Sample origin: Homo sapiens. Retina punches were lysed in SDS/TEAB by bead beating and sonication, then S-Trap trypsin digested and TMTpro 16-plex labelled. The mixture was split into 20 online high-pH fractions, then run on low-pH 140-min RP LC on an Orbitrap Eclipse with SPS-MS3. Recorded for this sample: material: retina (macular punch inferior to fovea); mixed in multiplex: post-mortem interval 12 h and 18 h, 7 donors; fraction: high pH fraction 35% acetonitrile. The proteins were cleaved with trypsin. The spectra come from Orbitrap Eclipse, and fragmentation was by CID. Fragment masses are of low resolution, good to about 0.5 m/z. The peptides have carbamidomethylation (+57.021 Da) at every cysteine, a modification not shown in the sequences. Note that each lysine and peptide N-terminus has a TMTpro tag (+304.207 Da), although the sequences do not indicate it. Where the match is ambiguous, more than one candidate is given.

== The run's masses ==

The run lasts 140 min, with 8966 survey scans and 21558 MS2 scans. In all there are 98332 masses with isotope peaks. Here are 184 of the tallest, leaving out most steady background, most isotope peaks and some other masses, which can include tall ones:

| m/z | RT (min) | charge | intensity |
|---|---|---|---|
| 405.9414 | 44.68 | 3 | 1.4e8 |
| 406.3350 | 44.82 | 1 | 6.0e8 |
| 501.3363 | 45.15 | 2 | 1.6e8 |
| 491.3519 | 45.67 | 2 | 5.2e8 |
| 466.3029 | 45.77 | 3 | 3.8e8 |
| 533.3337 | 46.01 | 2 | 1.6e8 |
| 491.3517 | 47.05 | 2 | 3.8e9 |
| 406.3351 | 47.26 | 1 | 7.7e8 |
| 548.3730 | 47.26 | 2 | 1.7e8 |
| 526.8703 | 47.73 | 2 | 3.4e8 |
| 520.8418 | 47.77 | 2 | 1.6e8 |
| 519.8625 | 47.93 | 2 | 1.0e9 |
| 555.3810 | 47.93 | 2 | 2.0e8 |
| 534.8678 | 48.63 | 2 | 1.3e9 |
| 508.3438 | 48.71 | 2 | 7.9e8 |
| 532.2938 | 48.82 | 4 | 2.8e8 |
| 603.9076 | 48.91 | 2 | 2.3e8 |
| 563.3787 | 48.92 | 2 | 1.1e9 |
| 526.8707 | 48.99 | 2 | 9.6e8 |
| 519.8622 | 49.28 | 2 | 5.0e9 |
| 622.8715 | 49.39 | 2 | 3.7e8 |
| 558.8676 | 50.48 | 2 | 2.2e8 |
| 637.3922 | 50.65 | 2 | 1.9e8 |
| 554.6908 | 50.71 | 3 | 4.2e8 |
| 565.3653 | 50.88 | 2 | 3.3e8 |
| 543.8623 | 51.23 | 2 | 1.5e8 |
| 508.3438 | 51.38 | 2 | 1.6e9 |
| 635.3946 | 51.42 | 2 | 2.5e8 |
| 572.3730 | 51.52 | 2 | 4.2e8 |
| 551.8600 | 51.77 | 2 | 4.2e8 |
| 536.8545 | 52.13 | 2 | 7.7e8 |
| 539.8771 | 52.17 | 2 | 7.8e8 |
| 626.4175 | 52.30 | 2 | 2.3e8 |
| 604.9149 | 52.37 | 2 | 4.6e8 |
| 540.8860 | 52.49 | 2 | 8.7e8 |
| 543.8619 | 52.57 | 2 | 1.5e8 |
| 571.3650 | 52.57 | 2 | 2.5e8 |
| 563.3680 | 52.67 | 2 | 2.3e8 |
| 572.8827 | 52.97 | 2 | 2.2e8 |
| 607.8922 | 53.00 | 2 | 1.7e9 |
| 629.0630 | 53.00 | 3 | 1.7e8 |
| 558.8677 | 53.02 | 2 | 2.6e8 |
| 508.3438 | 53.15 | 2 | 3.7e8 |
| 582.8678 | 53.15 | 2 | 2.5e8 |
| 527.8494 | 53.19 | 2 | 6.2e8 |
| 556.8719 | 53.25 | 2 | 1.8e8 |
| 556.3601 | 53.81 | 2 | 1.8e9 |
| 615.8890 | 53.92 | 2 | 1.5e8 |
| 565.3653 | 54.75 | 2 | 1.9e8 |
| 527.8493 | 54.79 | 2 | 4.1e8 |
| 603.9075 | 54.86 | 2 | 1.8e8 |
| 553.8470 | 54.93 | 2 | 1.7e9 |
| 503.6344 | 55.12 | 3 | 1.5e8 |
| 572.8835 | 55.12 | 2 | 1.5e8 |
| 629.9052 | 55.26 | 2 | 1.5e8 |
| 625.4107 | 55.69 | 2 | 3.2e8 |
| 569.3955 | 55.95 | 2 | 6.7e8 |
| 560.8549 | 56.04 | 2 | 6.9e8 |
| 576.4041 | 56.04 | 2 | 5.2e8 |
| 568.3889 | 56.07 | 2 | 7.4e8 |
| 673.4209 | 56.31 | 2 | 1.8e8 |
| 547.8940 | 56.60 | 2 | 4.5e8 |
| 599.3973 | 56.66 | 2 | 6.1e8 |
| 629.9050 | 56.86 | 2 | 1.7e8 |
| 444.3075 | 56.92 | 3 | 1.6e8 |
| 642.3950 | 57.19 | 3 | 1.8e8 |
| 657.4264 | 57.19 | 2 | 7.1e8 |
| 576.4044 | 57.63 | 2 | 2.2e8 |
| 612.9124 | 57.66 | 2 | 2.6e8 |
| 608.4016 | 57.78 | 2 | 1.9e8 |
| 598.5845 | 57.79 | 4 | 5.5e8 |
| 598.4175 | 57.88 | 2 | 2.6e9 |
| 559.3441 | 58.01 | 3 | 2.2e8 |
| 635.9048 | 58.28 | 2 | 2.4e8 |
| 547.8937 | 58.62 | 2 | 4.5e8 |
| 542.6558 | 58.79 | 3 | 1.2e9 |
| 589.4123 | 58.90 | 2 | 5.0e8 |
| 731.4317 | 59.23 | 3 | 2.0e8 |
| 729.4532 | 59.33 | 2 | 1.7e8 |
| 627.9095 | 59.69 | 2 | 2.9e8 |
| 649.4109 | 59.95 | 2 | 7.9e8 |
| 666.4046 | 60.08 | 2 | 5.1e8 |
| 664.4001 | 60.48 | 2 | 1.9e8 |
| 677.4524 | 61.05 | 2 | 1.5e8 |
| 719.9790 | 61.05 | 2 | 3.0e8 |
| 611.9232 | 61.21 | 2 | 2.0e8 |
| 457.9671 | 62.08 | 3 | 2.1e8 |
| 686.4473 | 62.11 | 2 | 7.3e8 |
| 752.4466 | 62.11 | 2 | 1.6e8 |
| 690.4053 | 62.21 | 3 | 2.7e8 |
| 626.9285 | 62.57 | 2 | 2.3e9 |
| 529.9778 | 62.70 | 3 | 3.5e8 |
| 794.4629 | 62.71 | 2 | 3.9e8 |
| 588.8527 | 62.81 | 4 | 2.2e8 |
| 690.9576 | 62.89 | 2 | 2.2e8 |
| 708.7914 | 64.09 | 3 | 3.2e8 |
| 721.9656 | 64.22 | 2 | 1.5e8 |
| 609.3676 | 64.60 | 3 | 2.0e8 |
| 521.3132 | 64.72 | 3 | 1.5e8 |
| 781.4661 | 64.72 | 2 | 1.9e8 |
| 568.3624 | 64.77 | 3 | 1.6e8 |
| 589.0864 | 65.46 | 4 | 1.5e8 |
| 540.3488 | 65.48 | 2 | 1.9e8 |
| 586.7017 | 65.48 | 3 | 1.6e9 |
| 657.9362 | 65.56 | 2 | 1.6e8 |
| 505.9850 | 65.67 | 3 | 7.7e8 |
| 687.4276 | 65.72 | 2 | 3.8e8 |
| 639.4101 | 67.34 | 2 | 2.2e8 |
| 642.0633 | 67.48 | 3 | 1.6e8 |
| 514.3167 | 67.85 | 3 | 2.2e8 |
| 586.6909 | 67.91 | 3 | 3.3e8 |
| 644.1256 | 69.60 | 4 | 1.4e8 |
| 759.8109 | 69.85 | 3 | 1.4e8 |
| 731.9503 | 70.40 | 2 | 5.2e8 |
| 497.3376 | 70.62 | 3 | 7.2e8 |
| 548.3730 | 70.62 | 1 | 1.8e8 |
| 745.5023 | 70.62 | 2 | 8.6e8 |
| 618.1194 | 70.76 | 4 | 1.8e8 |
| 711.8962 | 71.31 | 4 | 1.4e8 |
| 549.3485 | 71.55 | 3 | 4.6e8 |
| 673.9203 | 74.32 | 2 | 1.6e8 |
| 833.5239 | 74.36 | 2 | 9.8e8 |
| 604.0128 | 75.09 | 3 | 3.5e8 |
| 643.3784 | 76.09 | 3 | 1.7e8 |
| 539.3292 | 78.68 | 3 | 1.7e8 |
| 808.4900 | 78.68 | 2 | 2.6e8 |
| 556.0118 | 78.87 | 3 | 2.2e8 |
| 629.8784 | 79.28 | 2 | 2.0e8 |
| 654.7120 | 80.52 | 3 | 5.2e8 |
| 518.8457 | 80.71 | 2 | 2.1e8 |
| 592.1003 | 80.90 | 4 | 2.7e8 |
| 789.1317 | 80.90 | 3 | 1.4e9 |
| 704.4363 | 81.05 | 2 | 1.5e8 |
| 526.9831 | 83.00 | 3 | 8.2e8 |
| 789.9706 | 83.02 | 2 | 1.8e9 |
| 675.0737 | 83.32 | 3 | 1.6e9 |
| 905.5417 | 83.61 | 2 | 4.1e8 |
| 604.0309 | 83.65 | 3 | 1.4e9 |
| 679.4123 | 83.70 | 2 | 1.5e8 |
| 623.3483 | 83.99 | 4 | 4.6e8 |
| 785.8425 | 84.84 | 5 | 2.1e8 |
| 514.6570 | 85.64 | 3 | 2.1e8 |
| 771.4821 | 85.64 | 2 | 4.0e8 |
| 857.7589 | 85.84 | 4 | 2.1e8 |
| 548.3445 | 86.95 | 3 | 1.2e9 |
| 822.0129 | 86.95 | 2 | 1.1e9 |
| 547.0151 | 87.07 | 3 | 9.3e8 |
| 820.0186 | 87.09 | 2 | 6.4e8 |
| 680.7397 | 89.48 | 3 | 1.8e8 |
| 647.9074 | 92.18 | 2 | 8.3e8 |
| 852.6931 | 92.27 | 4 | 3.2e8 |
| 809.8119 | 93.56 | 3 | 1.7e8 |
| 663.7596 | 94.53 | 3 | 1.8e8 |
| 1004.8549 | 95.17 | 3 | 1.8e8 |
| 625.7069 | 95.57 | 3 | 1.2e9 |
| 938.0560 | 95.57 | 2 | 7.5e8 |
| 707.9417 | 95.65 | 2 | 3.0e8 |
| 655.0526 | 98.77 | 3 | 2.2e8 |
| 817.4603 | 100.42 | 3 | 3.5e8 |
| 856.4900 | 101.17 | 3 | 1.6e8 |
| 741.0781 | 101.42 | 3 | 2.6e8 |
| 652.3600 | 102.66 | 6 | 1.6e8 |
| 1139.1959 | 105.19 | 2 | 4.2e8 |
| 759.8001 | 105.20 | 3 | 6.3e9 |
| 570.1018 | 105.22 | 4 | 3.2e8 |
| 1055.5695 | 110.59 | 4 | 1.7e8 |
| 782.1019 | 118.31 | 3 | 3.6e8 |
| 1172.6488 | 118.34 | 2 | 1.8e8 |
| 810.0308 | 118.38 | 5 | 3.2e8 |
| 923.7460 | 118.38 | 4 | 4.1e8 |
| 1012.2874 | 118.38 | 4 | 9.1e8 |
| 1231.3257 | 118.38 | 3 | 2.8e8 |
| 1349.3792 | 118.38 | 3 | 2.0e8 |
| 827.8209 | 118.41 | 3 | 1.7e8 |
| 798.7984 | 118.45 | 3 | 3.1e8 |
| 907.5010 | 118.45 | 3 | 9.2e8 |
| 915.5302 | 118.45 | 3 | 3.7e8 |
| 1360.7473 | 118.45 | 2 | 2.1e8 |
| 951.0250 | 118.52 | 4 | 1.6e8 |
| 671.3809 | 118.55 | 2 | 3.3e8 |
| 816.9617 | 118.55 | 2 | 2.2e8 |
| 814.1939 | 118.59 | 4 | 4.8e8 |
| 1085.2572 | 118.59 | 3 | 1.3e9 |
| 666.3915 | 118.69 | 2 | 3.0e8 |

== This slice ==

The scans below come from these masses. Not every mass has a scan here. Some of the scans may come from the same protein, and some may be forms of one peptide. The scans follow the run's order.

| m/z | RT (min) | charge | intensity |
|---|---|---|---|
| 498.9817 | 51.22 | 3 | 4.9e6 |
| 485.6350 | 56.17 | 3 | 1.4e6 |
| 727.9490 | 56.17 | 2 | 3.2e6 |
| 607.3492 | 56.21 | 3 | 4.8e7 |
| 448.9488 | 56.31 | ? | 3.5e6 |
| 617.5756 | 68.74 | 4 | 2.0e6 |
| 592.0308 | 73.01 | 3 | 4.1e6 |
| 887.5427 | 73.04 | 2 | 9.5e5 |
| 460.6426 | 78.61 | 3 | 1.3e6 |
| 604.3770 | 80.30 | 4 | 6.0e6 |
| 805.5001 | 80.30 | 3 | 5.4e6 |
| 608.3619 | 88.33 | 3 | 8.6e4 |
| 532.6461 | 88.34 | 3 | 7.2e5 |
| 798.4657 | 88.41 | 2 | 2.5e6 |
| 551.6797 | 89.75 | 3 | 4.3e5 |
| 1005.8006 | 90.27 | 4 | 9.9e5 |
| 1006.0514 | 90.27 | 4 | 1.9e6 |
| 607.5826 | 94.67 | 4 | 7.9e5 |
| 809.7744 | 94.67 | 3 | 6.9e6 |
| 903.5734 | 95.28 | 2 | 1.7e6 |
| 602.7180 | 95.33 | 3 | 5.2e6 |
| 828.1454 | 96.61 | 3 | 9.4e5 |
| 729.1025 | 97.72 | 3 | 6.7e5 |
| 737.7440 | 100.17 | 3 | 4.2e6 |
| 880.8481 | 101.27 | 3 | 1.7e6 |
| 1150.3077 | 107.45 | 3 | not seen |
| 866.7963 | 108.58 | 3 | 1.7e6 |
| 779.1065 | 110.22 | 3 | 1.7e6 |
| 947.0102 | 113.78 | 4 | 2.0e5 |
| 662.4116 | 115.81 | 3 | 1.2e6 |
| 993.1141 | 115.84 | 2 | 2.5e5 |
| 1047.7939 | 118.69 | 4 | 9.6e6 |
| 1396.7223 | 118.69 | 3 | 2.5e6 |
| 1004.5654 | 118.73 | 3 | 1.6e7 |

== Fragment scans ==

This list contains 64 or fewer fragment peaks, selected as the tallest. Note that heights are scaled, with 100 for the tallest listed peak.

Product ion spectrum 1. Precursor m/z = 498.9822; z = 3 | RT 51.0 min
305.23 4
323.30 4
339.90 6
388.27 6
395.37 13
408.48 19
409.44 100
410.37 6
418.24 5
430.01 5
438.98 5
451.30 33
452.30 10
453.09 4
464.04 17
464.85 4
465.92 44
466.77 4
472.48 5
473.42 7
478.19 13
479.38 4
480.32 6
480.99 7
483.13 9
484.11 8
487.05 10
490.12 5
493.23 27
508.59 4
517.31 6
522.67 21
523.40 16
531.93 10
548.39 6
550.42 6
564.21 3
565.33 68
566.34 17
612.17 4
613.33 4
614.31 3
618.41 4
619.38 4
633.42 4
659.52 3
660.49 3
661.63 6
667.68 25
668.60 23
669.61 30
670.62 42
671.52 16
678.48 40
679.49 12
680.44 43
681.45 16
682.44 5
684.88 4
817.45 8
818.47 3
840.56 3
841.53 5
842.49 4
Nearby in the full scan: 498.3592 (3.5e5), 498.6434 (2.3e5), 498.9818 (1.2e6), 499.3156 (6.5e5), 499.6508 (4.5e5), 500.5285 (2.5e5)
Assignment: LVYHLNK (confidence 0.98)
Annotation:
- y4 2+, 408.48
- b4 2+, 409.44
- b1, 418.24
- y1, 451.30
- y1 isotope, 452.30
- b5 2+, 465.92
- p-H2O 3+, 493.23
- b2, 517.31
- b6 2+, 522.67
- y2, 565.33
- y2 isotope, 566.34
- y3, 678.48
- y3 isotope, 679.49
- b3, 680.44
- b3 isotope, 681.45
- b4, 817.45
- b4 isotope, 818.47

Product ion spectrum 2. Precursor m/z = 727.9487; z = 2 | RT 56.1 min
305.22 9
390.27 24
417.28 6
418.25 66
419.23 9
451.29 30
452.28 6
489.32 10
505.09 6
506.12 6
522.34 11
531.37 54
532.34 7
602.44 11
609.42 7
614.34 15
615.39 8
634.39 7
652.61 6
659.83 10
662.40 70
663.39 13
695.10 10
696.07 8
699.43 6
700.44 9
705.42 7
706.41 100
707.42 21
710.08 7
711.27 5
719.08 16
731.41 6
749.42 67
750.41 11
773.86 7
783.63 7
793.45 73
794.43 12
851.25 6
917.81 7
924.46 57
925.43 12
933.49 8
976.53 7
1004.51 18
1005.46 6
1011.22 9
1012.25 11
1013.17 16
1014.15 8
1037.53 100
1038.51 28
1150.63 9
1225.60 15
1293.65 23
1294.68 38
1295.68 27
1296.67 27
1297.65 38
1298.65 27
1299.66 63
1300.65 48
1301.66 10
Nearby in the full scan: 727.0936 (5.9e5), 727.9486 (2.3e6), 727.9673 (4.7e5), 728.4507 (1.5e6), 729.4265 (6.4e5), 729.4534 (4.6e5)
Assignment: ILMSPSAK (confidence 0.99)
Annotation:
- a1, 390.27
- b1, 418.25
- b1 isotope, 419.23
- y1, 451.29
- y1 isotope, 452.28
- y2, 522.34
- b2, 531.37
- b2 isotope, 532.34
- y3, 609.42
- a3, 634.39
- b3, 662.40
- b3 isotope, 663.39
- y4, 706.41
- y4 isotope, 707.42
- p-H2O 2+, 719.08
- b4-H2O, 731.41
- b4, 749.42
- b4 isotope, 750.41
- y5, 793.45
- y5 isotope, 794.43
- y6, 924.46
- y6 isotope, 925.43
- b6, 933.49
- a7, 976.53
- b7, 1004.51
- b7 isotope, 1005.46
- y7, 1037.53
- y7 isotope, 1038.51

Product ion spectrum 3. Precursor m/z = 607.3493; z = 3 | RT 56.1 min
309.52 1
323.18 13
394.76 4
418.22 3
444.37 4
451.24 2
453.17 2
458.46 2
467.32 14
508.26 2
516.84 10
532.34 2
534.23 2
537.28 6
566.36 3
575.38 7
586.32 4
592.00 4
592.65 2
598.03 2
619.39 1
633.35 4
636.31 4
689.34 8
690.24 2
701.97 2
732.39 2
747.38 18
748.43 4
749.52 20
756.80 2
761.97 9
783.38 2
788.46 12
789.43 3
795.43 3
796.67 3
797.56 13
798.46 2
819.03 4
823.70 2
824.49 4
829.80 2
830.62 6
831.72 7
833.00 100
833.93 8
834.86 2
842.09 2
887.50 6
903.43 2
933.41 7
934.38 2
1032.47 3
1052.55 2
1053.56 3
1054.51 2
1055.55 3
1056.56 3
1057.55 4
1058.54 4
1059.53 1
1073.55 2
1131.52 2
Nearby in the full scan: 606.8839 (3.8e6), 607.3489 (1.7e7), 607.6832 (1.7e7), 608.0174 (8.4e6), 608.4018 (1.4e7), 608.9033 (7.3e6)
Assignment: unassigned

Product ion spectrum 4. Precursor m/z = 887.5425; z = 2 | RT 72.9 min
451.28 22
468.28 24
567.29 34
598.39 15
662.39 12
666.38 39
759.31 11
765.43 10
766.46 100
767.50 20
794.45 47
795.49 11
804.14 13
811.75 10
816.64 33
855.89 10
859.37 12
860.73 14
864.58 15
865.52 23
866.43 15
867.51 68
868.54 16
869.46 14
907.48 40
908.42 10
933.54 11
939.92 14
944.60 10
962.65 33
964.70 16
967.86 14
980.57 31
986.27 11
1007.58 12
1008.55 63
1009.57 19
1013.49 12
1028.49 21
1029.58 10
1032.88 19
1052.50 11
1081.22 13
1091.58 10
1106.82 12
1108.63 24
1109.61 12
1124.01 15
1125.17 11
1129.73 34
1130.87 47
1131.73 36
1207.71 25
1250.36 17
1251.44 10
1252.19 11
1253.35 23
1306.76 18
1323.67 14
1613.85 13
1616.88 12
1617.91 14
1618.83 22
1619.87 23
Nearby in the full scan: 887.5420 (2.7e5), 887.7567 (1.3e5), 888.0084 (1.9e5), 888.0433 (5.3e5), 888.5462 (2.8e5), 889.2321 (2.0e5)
Assignment: YVVQITPAFK (confidence 0.99)
Annotation:
- y1, 451.28
- b1, 468.28
- b2, 567.29
- y2, 598.39
- b3, 666.38
- y4, 766.46
- y4 isotope, 767.50
- b4, 794.45
- b4 isotope, 795.49
- y5, 867.51
- y5 isotope, 868.54
- b5, 907.48
- b5 isotope, 908.42
- y6, 980.57
- b6, 1008.55
- b6 isotope, 1009.57
- y7-NH3, 1091.58
- y7, 1108.63
- y7 isotope, 1109.61
- y8, 1207.71
- y9, 1306.76
- b9, 1323.67

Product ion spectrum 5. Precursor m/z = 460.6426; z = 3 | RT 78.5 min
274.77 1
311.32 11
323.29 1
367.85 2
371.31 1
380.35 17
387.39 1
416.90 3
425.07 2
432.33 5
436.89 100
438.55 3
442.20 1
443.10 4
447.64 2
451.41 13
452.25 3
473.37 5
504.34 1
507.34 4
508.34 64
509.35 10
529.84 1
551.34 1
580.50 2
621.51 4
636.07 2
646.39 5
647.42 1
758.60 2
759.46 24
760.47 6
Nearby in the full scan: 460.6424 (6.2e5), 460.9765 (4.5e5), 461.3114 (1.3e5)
Assignment: VLEILGK (confidence 0.90); LLDLLGK (confidence 0.05)
More than one peptide fits the precursor and some of the fragments.
Annotation (top candidate):
- y3 2+, 311.32
- y4 2+, 367.85
- b4 2+, 380.35
- y5 2+, 432.33
- b5 2+, 436.89
- y1, 451.41
- y1 isotope, 452.25
- y2, 508.34
- y2 isotope, 509.35
- y3, 621.51
- b3, 646.39
- b3 isotope, 647.42
- b4, 759.46
- b4 isotope, 760.47

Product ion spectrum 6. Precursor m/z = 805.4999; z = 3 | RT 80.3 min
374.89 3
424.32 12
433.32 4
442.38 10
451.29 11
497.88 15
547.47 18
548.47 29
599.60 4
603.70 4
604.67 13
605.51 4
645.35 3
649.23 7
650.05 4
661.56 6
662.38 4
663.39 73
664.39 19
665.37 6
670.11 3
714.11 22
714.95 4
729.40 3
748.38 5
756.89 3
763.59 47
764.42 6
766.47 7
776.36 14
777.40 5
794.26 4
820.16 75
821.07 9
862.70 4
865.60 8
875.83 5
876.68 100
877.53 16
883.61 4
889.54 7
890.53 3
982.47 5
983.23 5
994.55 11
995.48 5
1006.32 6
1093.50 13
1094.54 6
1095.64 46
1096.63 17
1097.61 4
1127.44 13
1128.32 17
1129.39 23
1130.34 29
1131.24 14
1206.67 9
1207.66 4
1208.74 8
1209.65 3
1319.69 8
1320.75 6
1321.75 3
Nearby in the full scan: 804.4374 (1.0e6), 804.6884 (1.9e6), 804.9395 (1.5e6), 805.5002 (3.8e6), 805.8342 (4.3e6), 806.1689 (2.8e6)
Assignment: KVNFTVEVLLPDK (confidence 0.99)
Annotation:
- y1-H2O, 433.32
- y1, 451.29
- y3-H2O, 645.35
- y3, 663.39
- y3 isotope, 664.39
- b7 2+, 714.11
- b8 2+, 763.59
- y4, 776.36
- y4 isotope, 777.40
- b9 2+, 820.16
- b10 2+, 876.68
- y5, 889.54
- y5 isotope, 890.53
- b12 2+, 982.47

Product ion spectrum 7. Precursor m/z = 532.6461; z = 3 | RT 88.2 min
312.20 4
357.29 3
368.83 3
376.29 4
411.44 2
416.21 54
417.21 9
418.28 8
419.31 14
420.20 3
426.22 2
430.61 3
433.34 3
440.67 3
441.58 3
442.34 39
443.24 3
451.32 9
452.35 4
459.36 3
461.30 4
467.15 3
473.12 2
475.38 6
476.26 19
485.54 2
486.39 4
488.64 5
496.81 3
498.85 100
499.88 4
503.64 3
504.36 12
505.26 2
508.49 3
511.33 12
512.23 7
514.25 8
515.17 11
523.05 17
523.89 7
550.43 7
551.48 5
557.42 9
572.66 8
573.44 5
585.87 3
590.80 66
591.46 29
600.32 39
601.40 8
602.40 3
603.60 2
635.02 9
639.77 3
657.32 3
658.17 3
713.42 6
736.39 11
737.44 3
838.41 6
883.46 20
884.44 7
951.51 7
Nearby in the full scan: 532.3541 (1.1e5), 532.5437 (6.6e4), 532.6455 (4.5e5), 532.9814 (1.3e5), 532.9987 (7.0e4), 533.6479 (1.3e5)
Assignment: VGAFGFLALPGSR (confidence 0.99)
Annotation:
- y7 2+, 357.29
- a1, 376.29
- y4, 416.21
- y4 isotope, 417.21
- b6 2+, 442.34
- y9 2+, 459.36
- b2, 461.30
- b7 2+, 498.85
- a3, 504.36
- y5-H2O, 511.33
- b3-H2O, 514.25
- b9 2+, 590.80
- y6, 600.32
- y6 isotope, 601.40
- y7, 713.42
- b5, 736.39
- b5 isotope, 737.44
- b6, 883.46
- b6 isotope, 884.44

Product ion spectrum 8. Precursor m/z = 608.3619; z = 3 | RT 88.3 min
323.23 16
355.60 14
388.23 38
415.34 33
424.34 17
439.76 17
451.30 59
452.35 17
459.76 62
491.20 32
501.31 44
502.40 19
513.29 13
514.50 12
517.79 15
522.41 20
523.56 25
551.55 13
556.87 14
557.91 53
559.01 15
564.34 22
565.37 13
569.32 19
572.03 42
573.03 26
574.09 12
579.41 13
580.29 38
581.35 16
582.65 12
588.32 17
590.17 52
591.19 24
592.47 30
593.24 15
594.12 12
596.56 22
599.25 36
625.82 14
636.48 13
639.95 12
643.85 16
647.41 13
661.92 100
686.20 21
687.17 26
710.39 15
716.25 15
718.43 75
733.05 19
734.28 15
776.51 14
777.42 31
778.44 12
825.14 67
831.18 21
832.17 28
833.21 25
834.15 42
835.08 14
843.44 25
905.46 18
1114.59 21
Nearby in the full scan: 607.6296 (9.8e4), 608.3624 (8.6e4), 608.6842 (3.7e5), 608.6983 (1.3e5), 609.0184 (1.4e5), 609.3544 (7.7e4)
Assignment: AASISLAQYLINVR (confidence 0.90)
Annotation:
- y3, 388.23
- b7 2+, 459.76
- y4, 501.31
- y4 isotope, 502.40
- b4, 647.41
- b10 2+, 661.92
- b11 2+, 718.43
- y6, 777.42
- y6 isotope, 778.44
- b13 2+, 825.14
- y7, 905.46

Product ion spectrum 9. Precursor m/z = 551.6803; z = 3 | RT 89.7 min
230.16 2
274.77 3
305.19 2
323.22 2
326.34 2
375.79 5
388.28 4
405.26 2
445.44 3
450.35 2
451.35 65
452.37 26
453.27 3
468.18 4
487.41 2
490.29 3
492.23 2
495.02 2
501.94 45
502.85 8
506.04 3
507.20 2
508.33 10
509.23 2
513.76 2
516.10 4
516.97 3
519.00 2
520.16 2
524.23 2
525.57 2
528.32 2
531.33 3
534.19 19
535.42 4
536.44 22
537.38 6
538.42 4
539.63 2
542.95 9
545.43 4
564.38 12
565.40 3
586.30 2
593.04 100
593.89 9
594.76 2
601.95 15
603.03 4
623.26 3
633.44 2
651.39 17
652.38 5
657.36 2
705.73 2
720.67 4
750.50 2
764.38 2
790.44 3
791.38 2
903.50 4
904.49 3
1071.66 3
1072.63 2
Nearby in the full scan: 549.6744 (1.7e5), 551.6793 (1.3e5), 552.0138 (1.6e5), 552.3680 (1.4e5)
Assignment: LEGWLVSIK (confidence 0.95)
Annotation:
- y4 2+, 375.79
- y1, 451.35
- b6 2+, 501.94
- b7-H2O 2+, 536.44
- y2, 564.38
- y2 isotope, 565.40
- b8-H2O 2+, 593.04
- b8 2+, 601.95
- y3-H2O, 633.44
- y3, 651.39
- y3 isotope, 652.38
- y4, 750.50
- b4, 790.44
- b4 isotope, 791.38
- b5, 903.50
- b5 isotope, 904.49

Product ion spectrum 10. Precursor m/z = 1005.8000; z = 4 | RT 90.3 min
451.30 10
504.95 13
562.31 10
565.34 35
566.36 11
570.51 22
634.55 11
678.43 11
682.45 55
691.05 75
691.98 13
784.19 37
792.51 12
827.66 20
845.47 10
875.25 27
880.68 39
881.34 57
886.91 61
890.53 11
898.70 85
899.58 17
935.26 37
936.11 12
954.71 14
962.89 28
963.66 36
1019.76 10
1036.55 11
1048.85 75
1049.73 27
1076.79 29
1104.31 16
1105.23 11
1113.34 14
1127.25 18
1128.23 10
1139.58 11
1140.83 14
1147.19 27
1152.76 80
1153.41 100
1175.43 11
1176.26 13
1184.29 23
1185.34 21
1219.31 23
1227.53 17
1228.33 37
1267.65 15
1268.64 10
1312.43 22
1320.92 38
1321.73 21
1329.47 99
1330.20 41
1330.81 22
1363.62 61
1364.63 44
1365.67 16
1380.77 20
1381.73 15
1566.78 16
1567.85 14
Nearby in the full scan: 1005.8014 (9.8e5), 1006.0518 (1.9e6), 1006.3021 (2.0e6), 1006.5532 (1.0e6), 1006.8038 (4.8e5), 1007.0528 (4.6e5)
Assignment: LLTGSSYLQLWSNTNLEKPTEDENLNK (confidence 0.99)
Annotation:
- y1, 451.30
- y2, 565.34
- y2 isotope, 566.36
- y3, 678.43
- y9 2+, 682.45
- y4, 792.51
- b6-H2O, 845.47
- y10 2+, 898.70
- b14 2+, 935.26
- y12 2+, 1019.76
- y6, 1036.55
- b16 2+, 1048.85
- y13 2+, 1076.79
- b17-H2O 2+, 1104.31
- b17 2+, 1113.34
- y14 2+, 1127.25
- b8, 1139.58
- y15 2+, 1184.29
- y16 2+, 1227.53
- b9, 1267.65
- b9 isotope, 1268.64
- y17 2+, 1320.92
- b18 2+, 1329.47
- y9, 1363.62
- y9 isotope, 1364.63
- b10, 1380.77
- b10 isotope, 1381.73
- b11, 1566.78
- b11 isotope, 1567.85

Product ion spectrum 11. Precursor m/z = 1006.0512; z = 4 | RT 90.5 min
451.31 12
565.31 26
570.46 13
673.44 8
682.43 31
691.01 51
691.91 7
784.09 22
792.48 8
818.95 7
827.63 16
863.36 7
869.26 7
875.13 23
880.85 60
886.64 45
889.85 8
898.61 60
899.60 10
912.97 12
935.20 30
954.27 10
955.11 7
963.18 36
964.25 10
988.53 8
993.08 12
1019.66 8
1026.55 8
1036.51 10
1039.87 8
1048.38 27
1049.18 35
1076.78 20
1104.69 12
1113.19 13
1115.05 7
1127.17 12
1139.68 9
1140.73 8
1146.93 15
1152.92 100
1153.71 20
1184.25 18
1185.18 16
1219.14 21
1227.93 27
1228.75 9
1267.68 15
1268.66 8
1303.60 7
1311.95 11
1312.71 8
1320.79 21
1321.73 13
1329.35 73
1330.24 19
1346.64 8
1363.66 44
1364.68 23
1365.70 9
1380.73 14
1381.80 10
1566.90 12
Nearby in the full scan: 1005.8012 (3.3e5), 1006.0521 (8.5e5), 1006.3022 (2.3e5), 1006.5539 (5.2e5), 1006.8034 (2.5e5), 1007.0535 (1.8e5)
Assignment: LLTGSSYLQLWSNTNLEKPTEDENLNK isolated at M+1 (confidence 0.99)
Annotation:
- y1, 451.31
- y2, 565.31
- y9 2+, 682.43
- b10 2+, 691.01
- y4, 792.48
- y16 3+, 818.95
- b12 2+, 827.63
- b6, 863.36
- y17 3+, 880.85
- y10 2+, 898.61
- b14 2+, 935.20
- y11 2+, 963.18
- y12 2+ or y6-NH3, 1019.66
- b7, 1026.55
- y6, 1036.51
- y13 2+, 1076.78
- b17 2+, 1113.19
- y14 2+, 1127.17
- b8, 1139.68
- b8 isotope, 1140.73
- y15 2+, 1184.25
- y16 2+, 1227.93
- b9, 1267.68
- b9 isotope, 1268.66
- b18 2+, 1329.35
- y9-NH3, 1346.64
- y9, 1363.66
- y9 isotope, 1364.68
- b10, 1380.73
- b10 isotope, 1381.80
- b11, 1566.90

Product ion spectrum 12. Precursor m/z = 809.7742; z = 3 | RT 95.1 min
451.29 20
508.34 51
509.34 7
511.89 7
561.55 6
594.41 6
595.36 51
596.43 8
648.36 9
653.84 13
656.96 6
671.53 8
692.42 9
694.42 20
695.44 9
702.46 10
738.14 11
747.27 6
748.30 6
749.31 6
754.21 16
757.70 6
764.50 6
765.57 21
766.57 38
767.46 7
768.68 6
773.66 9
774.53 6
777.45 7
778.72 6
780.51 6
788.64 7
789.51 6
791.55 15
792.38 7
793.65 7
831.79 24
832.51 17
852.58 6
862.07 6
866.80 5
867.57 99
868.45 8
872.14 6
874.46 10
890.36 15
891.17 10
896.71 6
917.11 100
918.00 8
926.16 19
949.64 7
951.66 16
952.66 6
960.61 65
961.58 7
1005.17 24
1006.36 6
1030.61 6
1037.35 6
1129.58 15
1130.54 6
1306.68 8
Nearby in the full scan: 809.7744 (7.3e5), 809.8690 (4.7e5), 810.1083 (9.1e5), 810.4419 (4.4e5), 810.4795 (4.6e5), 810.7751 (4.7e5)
Assignment: LGPVDMLVNCAGMAVSGK (confidence 0.99)
Annotation:
- y1, 451.29
- y2, 508.34
- y2 isotope, 509.34
- y3, 595.36
- y3 isotope, 596.43
- b4, 671.53
- y4, 694.42
- y4 isotope, 695.44
- b10 2+, 702.46
- b11 2+, 738.14
- y5, 765.57
- b12 2+, 766.57
- b13 2+, 831.79
- b14 2+, 867.57
- b15 2+, 917.11
- b16-H2O 2+, 951.66
- b16 2+, 960.61
- b7, 1030.61
- b8, 1129.58
- b8 isotope, 1130.54

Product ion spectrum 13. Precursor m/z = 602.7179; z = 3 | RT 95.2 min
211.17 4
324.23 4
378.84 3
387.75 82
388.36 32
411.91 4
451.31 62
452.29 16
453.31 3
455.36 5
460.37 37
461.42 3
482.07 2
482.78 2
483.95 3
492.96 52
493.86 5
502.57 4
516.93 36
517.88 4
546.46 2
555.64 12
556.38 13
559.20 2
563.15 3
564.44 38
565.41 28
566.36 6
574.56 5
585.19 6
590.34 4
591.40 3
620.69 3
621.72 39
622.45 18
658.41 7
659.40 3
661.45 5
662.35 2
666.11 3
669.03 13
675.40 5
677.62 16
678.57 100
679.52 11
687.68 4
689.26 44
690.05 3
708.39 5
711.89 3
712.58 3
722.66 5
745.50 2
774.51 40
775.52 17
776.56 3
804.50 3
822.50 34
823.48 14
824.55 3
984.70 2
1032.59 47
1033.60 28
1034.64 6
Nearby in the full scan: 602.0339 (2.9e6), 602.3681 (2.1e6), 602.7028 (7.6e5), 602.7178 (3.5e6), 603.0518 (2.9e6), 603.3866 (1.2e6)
Assignment: LAEGFPLPLLK (confidence 0.99)
Annotation:
- y4 2+, 387.75
- b5 2+, 411.91
- y1, 451.31
- y1 isotope, 452.29
- b6 2+, 460.37
- y6 2+, 492.96
- b7 2+, 516.93
- b8-H2O 2+, 556.38
- y2, 564.44
- a3, 590.34
- b9 2+, 621.72
- b4, 675.40
- y3, 677.62
- b10 2+, 678.57
- y4, 774.51
- y4 isotope, 775.52
- b5-H2O, 804.50
- b5, 822.50
- b5 isotope, 823.48
- y6, 984.70
- b7, 1032.59
- b7 isotope, 1033.60

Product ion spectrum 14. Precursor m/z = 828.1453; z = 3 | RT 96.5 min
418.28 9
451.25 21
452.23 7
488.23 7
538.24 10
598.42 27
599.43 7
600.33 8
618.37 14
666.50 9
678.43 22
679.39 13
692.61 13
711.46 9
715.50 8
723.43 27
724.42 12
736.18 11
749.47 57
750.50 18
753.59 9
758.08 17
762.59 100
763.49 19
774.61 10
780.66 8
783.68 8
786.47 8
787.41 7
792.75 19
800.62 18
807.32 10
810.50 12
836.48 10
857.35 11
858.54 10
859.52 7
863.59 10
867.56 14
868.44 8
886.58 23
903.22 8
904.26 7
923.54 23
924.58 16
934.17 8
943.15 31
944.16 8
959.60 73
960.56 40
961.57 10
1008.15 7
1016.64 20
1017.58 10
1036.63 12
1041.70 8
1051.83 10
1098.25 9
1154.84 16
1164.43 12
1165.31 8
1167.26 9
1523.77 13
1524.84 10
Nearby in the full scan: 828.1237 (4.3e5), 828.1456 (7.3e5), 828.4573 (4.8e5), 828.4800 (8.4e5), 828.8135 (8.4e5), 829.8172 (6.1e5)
Assignment: LFLAPLPCTELSLGQHLLR (confidence 0.99)
Annotation:
- b1, 418.28
- y4, 538.24
- y5, 666.50
- b3, 678.43
- y6, 723.43
- y6 isotope, 724.42
- b4, 749.47
- b4 isotope, 750.50
- y13 2+, 762.59
- b11 2+, 780.66
- y7, 836.48
- y15 2+, 867.56
- y16 2+, 903.22
- y8, 923.54
- y8 isotope, 924.58
- b6 or y17 2+, 959.60
- y9, 1036.63
- b16 2+, 1041.70
- b17 2+, 1098.25
- b18 2+, 1154.84
- y13, 1523.77
- y13 isotope, 1524.84

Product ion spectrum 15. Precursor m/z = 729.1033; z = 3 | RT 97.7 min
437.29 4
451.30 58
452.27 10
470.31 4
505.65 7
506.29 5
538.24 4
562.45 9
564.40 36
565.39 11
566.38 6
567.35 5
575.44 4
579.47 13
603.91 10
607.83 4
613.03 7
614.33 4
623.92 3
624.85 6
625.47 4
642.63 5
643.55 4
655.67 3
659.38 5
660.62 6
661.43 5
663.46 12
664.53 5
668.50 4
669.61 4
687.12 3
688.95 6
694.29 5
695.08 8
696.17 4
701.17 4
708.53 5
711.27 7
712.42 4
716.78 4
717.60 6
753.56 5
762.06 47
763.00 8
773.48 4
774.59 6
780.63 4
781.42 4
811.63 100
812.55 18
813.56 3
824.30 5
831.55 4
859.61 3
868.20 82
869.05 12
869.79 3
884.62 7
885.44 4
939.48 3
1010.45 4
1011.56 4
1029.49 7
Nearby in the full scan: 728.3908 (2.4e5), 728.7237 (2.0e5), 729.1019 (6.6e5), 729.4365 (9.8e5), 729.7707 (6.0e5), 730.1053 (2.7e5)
Assignment: FDPQFALTNIAVLK (confidence 0.99)
Annotation:
- y1, 451.30
- b7 2+, 562.45
- y2, 564.40
- y2 isotope, 565.39
- y8-H2O 2+, 579.47
- b8-H2O 2+, 603.91
- y3, 663.46
- b11 2+, 762.06
- b12 2+, 811.63
- b13 2+, 868.20
- b5, 939.48
- b6, 1010.45

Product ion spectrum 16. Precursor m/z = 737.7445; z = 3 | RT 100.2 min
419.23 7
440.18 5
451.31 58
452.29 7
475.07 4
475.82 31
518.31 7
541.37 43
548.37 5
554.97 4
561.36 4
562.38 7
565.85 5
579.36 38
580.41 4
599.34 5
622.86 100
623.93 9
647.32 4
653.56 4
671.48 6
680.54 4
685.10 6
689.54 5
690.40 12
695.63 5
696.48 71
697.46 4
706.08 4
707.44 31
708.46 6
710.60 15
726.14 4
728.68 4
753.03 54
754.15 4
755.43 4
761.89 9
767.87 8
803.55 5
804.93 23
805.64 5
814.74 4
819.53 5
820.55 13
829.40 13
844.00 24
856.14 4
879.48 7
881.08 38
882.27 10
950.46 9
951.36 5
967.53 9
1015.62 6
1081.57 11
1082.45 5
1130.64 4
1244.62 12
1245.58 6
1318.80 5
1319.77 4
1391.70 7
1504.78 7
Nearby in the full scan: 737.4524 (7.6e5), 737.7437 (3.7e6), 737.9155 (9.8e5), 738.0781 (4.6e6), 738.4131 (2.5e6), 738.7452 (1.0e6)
Assignment: DQFALAMYFIQQK (confidence 0.99)
Annotation:
- y1, 451.31
- y1 isotope, 452.29
- b6 2+, 475.82
- b7 2+, 541.37
- b2, 548.37
- y2-H2O, 561.36
- y2-NH3, 562.38
- y6 2+, 565.85
- y2, 579.36
- y2 isotope, 580.41
- b8 2+, 622.86
- y3-NH3, 690.40
- b9 2+, 696.48
- y3, 707.44
- y3 isotope, 708.46
- b10 2+, 753.03
- y4-NH3, 803.55
- y4, 820.55
- b5, 879.48
- b12 2+, 881.08
- b6, 950.46
- b6 isotope, 951.36
- y5, 967.53
- b7, 1081.57
- b7 isotope, 1082.45
- y6, 1130.64
- b8, 1244.62
- b8 isotope, 1245.58
- b9, 1391.70
- b10, 1504.78

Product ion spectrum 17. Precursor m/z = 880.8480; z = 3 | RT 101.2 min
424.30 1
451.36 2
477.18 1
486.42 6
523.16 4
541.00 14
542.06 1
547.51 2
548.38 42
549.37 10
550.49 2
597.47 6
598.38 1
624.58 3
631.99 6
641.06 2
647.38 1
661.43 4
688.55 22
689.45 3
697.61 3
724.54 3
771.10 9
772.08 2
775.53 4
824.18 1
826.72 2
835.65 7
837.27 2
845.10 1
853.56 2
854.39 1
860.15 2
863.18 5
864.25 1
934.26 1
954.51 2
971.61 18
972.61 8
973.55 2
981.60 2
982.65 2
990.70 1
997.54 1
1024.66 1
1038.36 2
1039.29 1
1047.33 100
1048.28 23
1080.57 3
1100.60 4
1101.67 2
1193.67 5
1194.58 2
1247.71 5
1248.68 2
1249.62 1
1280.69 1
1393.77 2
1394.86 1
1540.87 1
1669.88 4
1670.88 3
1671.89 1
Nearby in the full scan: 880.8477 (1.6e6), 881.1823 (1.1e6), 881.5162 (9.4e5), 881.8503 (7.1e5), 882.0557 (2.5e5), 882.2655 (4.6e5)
Assignment: IAASYGNVISIFEPVNLPK (confidence 0.99)
Annotation:
- y6 2+, 486.42
- b8 2+, 541.00
- y2, 548.38
- y2 isotope, 549.37
- b9 2+, 597.47
- y8 2+, 624.58
- b10-H2O 2+, 631.99
- y3, 661.43
- b11-H2O 2+, 688.55
- b11 2+, 697.61
- y10 2+, 724.54
- b12 2+, 771.10
- y4, 775.53
- b13 2+, 835.65
- y6, 971.61
- y6 isotope, 972.61
- b17 2+, 1047.33
- b8, 1080.57
- y7, 1100.60
- y7 isotope, 1101.67
- b9, 1193.67
- b9 isotope, 1194.58
- y8, 1247.71
- y8 isotope, 1248.68
- b10, 1280.69
- b11, 1393.77
- b11 isotope, 1394.86
- b12, 1540.87
- b13, 1669.88
- b13 isotope, 1670.88

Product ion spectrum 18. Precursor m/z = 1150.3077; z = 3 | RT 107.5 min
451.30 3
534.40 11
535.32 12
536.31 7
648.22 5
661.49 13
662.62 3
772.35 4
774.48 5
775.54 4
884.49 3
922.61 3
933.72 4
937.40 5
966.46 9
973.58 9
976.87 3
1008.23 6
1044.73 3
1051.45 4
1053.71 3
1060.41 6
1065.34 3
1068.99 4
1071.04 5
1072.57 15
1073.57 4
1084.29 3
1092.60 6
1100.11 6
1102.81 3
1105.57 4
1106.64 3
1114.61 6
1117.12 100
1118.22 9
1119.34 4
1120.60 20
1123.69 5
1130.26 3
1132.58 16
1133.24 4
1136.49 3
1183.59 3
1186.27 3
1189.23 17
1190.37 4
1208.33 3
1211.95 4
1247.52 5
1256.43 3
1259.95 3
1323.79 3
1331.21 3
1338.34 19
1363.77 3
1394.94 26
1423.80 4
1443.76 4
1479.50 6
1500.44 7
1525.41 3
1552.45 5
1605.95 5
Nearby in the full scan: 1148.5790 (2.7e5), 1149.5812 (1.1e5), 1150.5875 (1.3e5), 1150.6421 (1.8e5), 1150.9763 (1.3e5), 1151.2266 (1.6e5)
Assignment: ISSLMHVPPSLFTEPNEISQYLPIK (confidence 0.90)
Annotation:
- y1, 451.30
- y3, 661.49
- y3 isotope, 662.62
- y4, 774.48
- b14 2+, 922.61
- b6, 973.58
- b7, 1072.57
- b7 isotope, 1073.57
- y18 2+, 1189.23
- b21 2+, 1338.34
- y9 or b22 2+, 1394.94
- y11, 1605.95

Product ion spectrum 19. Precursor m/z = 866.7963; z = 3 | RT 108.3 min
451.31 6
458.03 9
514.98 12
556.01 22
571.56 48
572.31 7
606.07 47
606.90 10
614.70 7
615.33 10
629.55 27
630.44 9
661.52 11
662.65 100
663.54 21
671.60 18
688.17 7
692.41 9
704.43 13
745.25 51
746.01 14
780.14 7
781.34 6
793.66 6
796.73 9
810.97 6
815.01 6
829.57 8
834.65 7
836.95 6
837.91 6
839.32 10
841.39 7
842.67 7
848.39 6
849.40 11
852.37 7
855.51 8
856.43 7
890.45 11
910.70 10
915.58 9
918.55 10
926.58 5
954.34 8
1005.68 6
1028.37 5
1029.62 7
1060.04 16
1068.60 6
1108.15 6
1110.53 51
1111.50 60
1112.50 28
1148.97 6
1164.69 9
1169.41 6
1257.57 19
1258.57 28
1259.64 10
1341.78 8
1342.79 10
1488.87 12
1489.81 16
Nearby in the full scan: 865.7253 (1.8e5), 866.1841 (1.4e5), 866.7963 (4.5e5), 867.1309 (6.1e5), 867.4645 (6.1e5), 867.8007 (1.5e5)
Assignment: LDGNPINLSLFPSAYFCLPR (confidence 0.90)
Annotation:
- b7 2+, 514.98
- y9 2+, 556.01
- b8 2+, 571.56
- b3-H2O, 572.31
- y10 2+, 629.55
- b10-H2O 2+, 662.65
- b10 2+, 671.60
- y5, 692.41
- b4, 704.43
- b11 2+, 745.25
- b12 2+, 793.66
- b13 2+, 836.95
- y6, 855.51
- y15-H2O 2+, 890.45
- y7, 926.58
- b15 2+, 954.34
- y9, 1110.53
- y10, 1257.57
- b10, 1341.78
- b11, 1488.87

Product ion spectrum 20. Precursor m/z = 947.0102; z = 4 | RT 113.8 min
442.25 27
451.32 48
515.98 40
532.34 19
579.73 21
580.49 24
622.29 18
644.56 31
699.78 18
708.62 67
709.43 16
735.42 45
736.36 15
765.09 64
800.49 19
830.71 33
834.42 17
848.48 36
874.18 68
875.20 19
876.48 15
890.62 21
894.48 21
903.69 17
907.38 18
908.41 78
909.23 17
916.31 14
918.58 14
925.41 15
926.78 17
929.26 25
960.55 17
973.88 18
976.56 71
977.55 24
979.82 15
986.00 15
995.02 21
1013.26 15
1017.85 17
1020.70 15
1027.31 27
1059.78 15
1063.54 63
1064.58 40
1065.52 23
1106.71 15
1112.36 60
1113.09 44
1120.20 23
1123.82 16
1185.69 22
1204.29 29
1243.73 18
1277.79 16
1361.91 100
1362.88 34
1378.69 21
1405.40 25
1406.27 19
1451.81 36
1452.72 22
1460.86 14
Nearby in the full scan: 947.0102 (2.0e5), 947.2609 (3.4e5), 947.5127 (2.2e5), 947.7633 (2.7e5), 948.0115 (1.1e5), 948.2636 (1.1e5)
Assignment: VSMILQSPAFCEELESMIQEQFKK (confidence 0.99)
Annotation:
- y2 2+, 442.25
- y1, 451.32
- y3 2+, 515.98
- b3, 622.29
- y5 2+, 644.56
- y6 2+, 708.62
- b4, 735.42
- b4 isotope, 736.36
- y7 2+, 765.09
- y8 2+, 830.71
- b12 2+, 834.42
- b5, 848.48
- y9 2+, 874.18
- y17 3+, 908.41
- b6, 976.56
- b6 isotope, 977.55
- y11 2+, 995.02
- y20 3+, 1017.85
- y12 2+, 1059.78
- b16 2+ or b7, 1063.54
- b17-H2O 2+, 1120.20
- b18 2+, 1185.69
- y14 2+, 1204.29
- y15 2+, 1277.79
- y17 2+, 1361.91
- y18 2+, 1405.40
- b22 2+, 1451.81

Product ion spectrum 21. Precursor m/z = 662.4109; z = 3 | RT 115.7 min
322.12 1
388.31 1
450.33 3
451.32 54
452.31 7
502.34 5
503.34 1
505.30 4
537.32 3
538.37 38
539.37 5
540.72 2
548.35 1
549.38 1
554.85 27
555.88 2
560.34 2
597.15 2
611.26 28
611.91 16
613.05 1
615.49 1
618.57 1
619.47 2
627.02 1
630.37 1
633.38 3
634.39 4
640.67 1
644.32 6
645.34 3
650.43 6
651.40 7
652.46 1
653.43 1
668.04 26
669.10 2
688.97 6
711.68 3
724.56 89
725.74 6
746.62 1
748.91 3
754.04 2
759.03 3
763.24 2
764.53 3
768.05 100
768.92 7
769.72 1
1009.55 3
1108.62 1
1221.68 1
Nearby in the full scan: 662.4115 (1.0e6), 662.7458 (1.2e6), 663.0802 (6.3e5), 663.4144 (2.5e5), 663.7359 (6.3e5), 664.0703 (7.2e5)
Assignment: TLDFIDVLLLSK (confidence 0.99)
Annotation:
- y1, 451.32
- y1 isotope, 452.31
- b6 2+, 505.30
- y7-H2O 2+, 537.32
- y2, 538.37
- y2 isotope, 539.37
- b7 2+, 554.85
- b8 2+, 611.26
- y3-H2O, 633.38
- b3, 634.39
- y3, 651.40
- y3 isotope, 652.46
- b9 2+, 668.04
- b10 2+, 724.56
- b11-H2O 2+, 759.03
- y4, 764.53
- b11 2+, 768.05
- b6, 1009.55
- b7, 1108.62
- b8, 1221.68

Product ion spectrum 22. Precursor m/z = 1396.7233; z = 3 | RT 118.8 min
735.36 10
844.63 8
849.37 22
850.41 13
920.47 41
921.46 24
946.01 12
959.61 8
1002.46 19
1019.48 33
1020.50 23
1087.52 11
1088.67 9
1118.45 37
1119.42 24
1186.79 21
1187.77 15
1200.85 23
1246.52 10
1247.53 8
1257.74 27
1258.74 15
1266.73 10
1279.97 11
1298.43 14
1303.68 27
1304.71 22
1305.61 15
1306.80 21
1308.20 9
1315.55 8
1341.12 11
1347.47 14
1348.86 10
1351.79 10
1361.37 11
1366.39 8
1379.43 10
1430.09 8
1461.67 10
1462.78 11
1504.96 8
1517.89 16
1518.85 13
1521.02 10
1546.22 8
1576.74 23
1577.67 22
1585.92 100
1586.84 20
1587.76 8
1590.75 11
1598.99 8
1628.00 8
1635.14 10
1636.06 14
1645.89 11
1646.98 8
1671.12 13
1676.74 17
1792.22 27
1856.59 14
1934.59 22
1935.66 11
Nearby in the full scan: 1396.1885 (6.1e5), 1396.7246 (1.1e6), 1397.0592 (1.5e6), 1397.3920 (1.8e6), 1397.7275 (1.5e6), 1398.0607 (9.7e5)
Assignment: LSILLDQVAEMQDELSYFLVDSAGQVVANQEGVFR (confidence 0.99)
Annotation:
- y6, 735.36
- b5, 844.63
- y7, 849.37
- y7 isotope, 850.41
- y8, 920.47
- y8 isotope, 921.46
- b6, 959.61
- y9-NH3, 1002.46
- y9, 1019.48
- y9 isotope, 1020.50
- b7, 1087.52
- b7 isotope, 1088.67
- y10, 1118.45
- y10 isotope, 1119.42
- b8, 1186.79
- b8 isotope, 1187.77
- b18 2+, 1200.85
- y11, 1246.52
- y11 isotope, 1247.53
- b9, 1257.74
- b9 isotope, 1258.74
- y12, 1303.68
- y12 isotope, 1304.71
- b20 2+, 1306.80
- y14, 1461.67
- b24-H2O 2+, 1462.78
- b11, 1517.89
- b11 isotope, 1518.85
- y15, 1576.74
- y15 isotope, 1577.67
- b27 2+, 1635.14
- b12, 1645.89
- b12 isotope, 1646.98

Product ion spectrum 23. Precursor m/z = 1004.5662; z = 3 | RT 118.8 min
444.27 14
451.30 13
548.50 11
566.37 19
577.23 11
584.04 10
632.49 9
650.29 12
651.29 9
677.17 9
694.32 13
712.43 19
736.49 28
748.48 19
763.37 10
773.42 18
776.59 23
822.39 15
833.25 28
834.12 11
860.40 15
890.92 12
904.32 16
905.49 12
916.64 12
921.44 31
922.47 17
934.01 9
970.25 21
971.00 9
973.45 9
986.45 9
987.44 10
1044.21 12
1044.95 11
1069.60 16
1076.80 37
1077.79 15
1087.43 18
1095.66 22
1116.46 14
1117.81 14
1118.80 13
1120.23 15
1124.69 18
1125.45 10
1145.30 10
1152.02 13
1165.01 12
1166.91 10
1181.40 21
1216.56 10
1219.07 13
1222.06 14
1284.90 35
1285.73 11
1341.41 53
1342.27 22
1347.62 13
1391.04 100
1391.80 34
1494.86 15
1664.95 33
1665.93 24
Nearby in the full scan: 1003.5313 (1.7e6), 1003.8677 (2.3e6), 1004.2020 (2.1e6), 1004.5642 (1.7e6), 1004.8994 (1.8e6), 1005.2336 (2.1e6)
Assignment: APILLALVAGEAAGIMENISDDVIVGR (confidence 0.90)
Annotation:
- y4, 444.27
- y7, 773.42
- b14 2+, 776.59
- b15 2+, 833.25
- y8, 860.40
- y9, 973.45
- y10-H2O, 1069.60
- b19 2+, 1076.80
- y10, 1087.43
- b8, 1095.66
- b20 2+, 1120.23
- b9, 1166.91
- y11, 1216.56
- b23 2+, 1284.90
- b24 2+, 1341.41
- y12, 1347.62
- b25 2+, 1391.04
- b13, 1494.86
- b15, 1664.95
- b15 isotope, 1665.93

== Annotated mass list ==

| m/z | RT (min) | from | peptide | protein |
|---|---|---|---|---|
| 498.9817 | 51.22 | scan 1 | LVYHLNK | MAB21L1 |
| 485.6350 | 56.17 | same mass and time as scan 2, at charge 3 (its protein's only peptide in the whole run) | ILMSPSAK | INPP5A (rests on one peptide) |
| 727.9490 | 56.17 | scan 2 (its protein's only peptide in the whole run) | ILMSPSAK | INPP5A (rests on one peptide) |
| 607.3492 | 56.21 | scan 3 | unknown | - |
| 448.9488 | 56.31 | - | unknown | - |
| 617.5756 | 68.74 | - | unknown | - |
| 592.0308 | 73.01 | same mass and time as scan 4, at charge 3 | YVVQITPAFK | MAB21L1 (or a close relative) |
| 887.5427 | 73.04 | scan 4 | YVVQITPAFK | MAB21L1 (or a close relative) |
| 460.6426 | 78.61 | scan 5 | VLEILGK | NAMPT |
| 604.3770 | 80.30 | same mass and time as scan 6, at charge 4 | KVNFTVEVLLPDK | SEC14L2 |
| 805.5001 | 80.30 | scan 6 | KVNFTVEVLLPDK | SEC14L2 |
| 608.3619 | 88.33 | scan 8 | AASISLAQYLINVR | PCBP2 |
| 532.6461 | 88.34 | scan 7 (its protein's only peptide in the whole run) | VGAFGFLALPGSR | ACHE (rests on one peptide) |
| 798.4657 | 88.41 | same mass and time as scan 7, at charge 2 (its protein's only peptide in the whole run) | VGAFGFLALPGSR | ACHE (rests on one peptide) |
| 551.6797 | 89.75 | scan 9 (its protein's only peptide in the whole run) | LEGWLVSIK | POLR1B (rests on one peptide) |
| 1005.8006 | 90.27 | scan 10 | LLTGSSYLQLWSNTNLEKPTEDENLNK | DMXL1 |
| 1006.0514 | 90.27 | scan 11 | LLTGSSYLQLWSNTNLEKPTEDENLNK isolated at M+1 | DMXL1 |
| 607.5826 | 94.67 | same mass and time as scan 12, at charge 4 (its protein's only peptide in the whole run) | LGPVDMLVNCAGMAVSGK | KDSR (rests on one peptide) |
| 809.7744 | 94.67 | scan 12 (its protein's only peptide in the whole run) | LGPVDMLVNCAGMAVSGK | KDSR (rests on one peptide) |
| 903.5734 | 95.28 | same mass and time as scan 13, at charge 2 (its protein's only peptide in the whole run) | LAEGFPLPLLK | LBP (rests on one peptide) |
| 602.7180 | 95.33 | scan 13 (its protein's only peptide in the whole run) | LAEGFPLPLLK | LBP (rests on one peptide) |
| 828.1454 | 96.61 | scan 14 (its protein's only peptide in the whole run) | LFLAPLPCTELSLGQHLLR | AGAP11 (or a close relative) (rests on one peptide) |
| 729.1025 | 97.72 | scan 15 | FDPQFALTNIAVLK | HLA-DQA1 |
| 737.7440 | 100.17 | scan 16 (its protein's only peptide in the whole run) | DQFALAMYFIQQK | EPS15L1 (rests on one peptide) |
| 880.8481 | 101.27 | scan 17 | IAASYGNVISIFEPVNLPK | DMXL1 |
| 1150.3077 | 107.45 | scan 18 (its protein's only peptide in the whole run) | ISSLMHVPPSLFTEPNEISQYLPIK | TIPRL (rests on one peptide) |
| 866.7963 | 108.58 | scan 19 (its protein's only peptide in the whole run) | LDGNPINLSLFPSAYFCLPR | OPTC (rests on one peptide) |
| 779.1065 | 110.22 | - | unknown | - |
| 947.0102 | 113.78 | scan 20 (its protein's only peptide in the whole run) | VSMILQSPAFCEELESMIQEQFKK | ADD1 (rests on one peptide) |
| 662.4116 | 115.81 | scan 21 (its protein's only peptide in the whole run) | TLDFIDVLLLSK | CYP4F2 (or a close relative) (rests on one peptide) |
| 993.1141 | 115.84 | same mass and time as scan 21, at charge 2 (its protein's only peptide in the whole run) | TLDFIDVLLLSK | CYP4F2 (or a close relative) (rests on one peptide) |
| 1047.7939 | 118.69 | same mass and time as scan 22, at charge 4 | LSILLDQVAEMQDELSYFLVDSAGQVVANQEGVFR | SACM1L |
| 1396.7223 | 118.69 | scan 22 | LSILLDQVAEMQDELSYFLVDSAGQVVANQEGVFR | SACM1L |
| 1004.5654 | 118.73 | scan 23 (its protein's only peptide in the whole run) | APILLALVAGEAAGIMENISDDVIVGR | KDM1A (rests on one peptide) |

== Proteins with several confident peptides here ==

- Scans 1 and 4: 2 peptides of Putative nucleotidyltransferase MAB21L1 (MAB21L1, Q13394). These scans cover residues 8-14 and 166-175 of its 359 residues. 1 of the peptides could also come from a close relative.
- Scans 10, 11 and 17: 2 peptides of DmX-like protein 1 (DMXL1, Q9Y485). These scans cover residues 72-90 and 125-151 of its 3027 residues.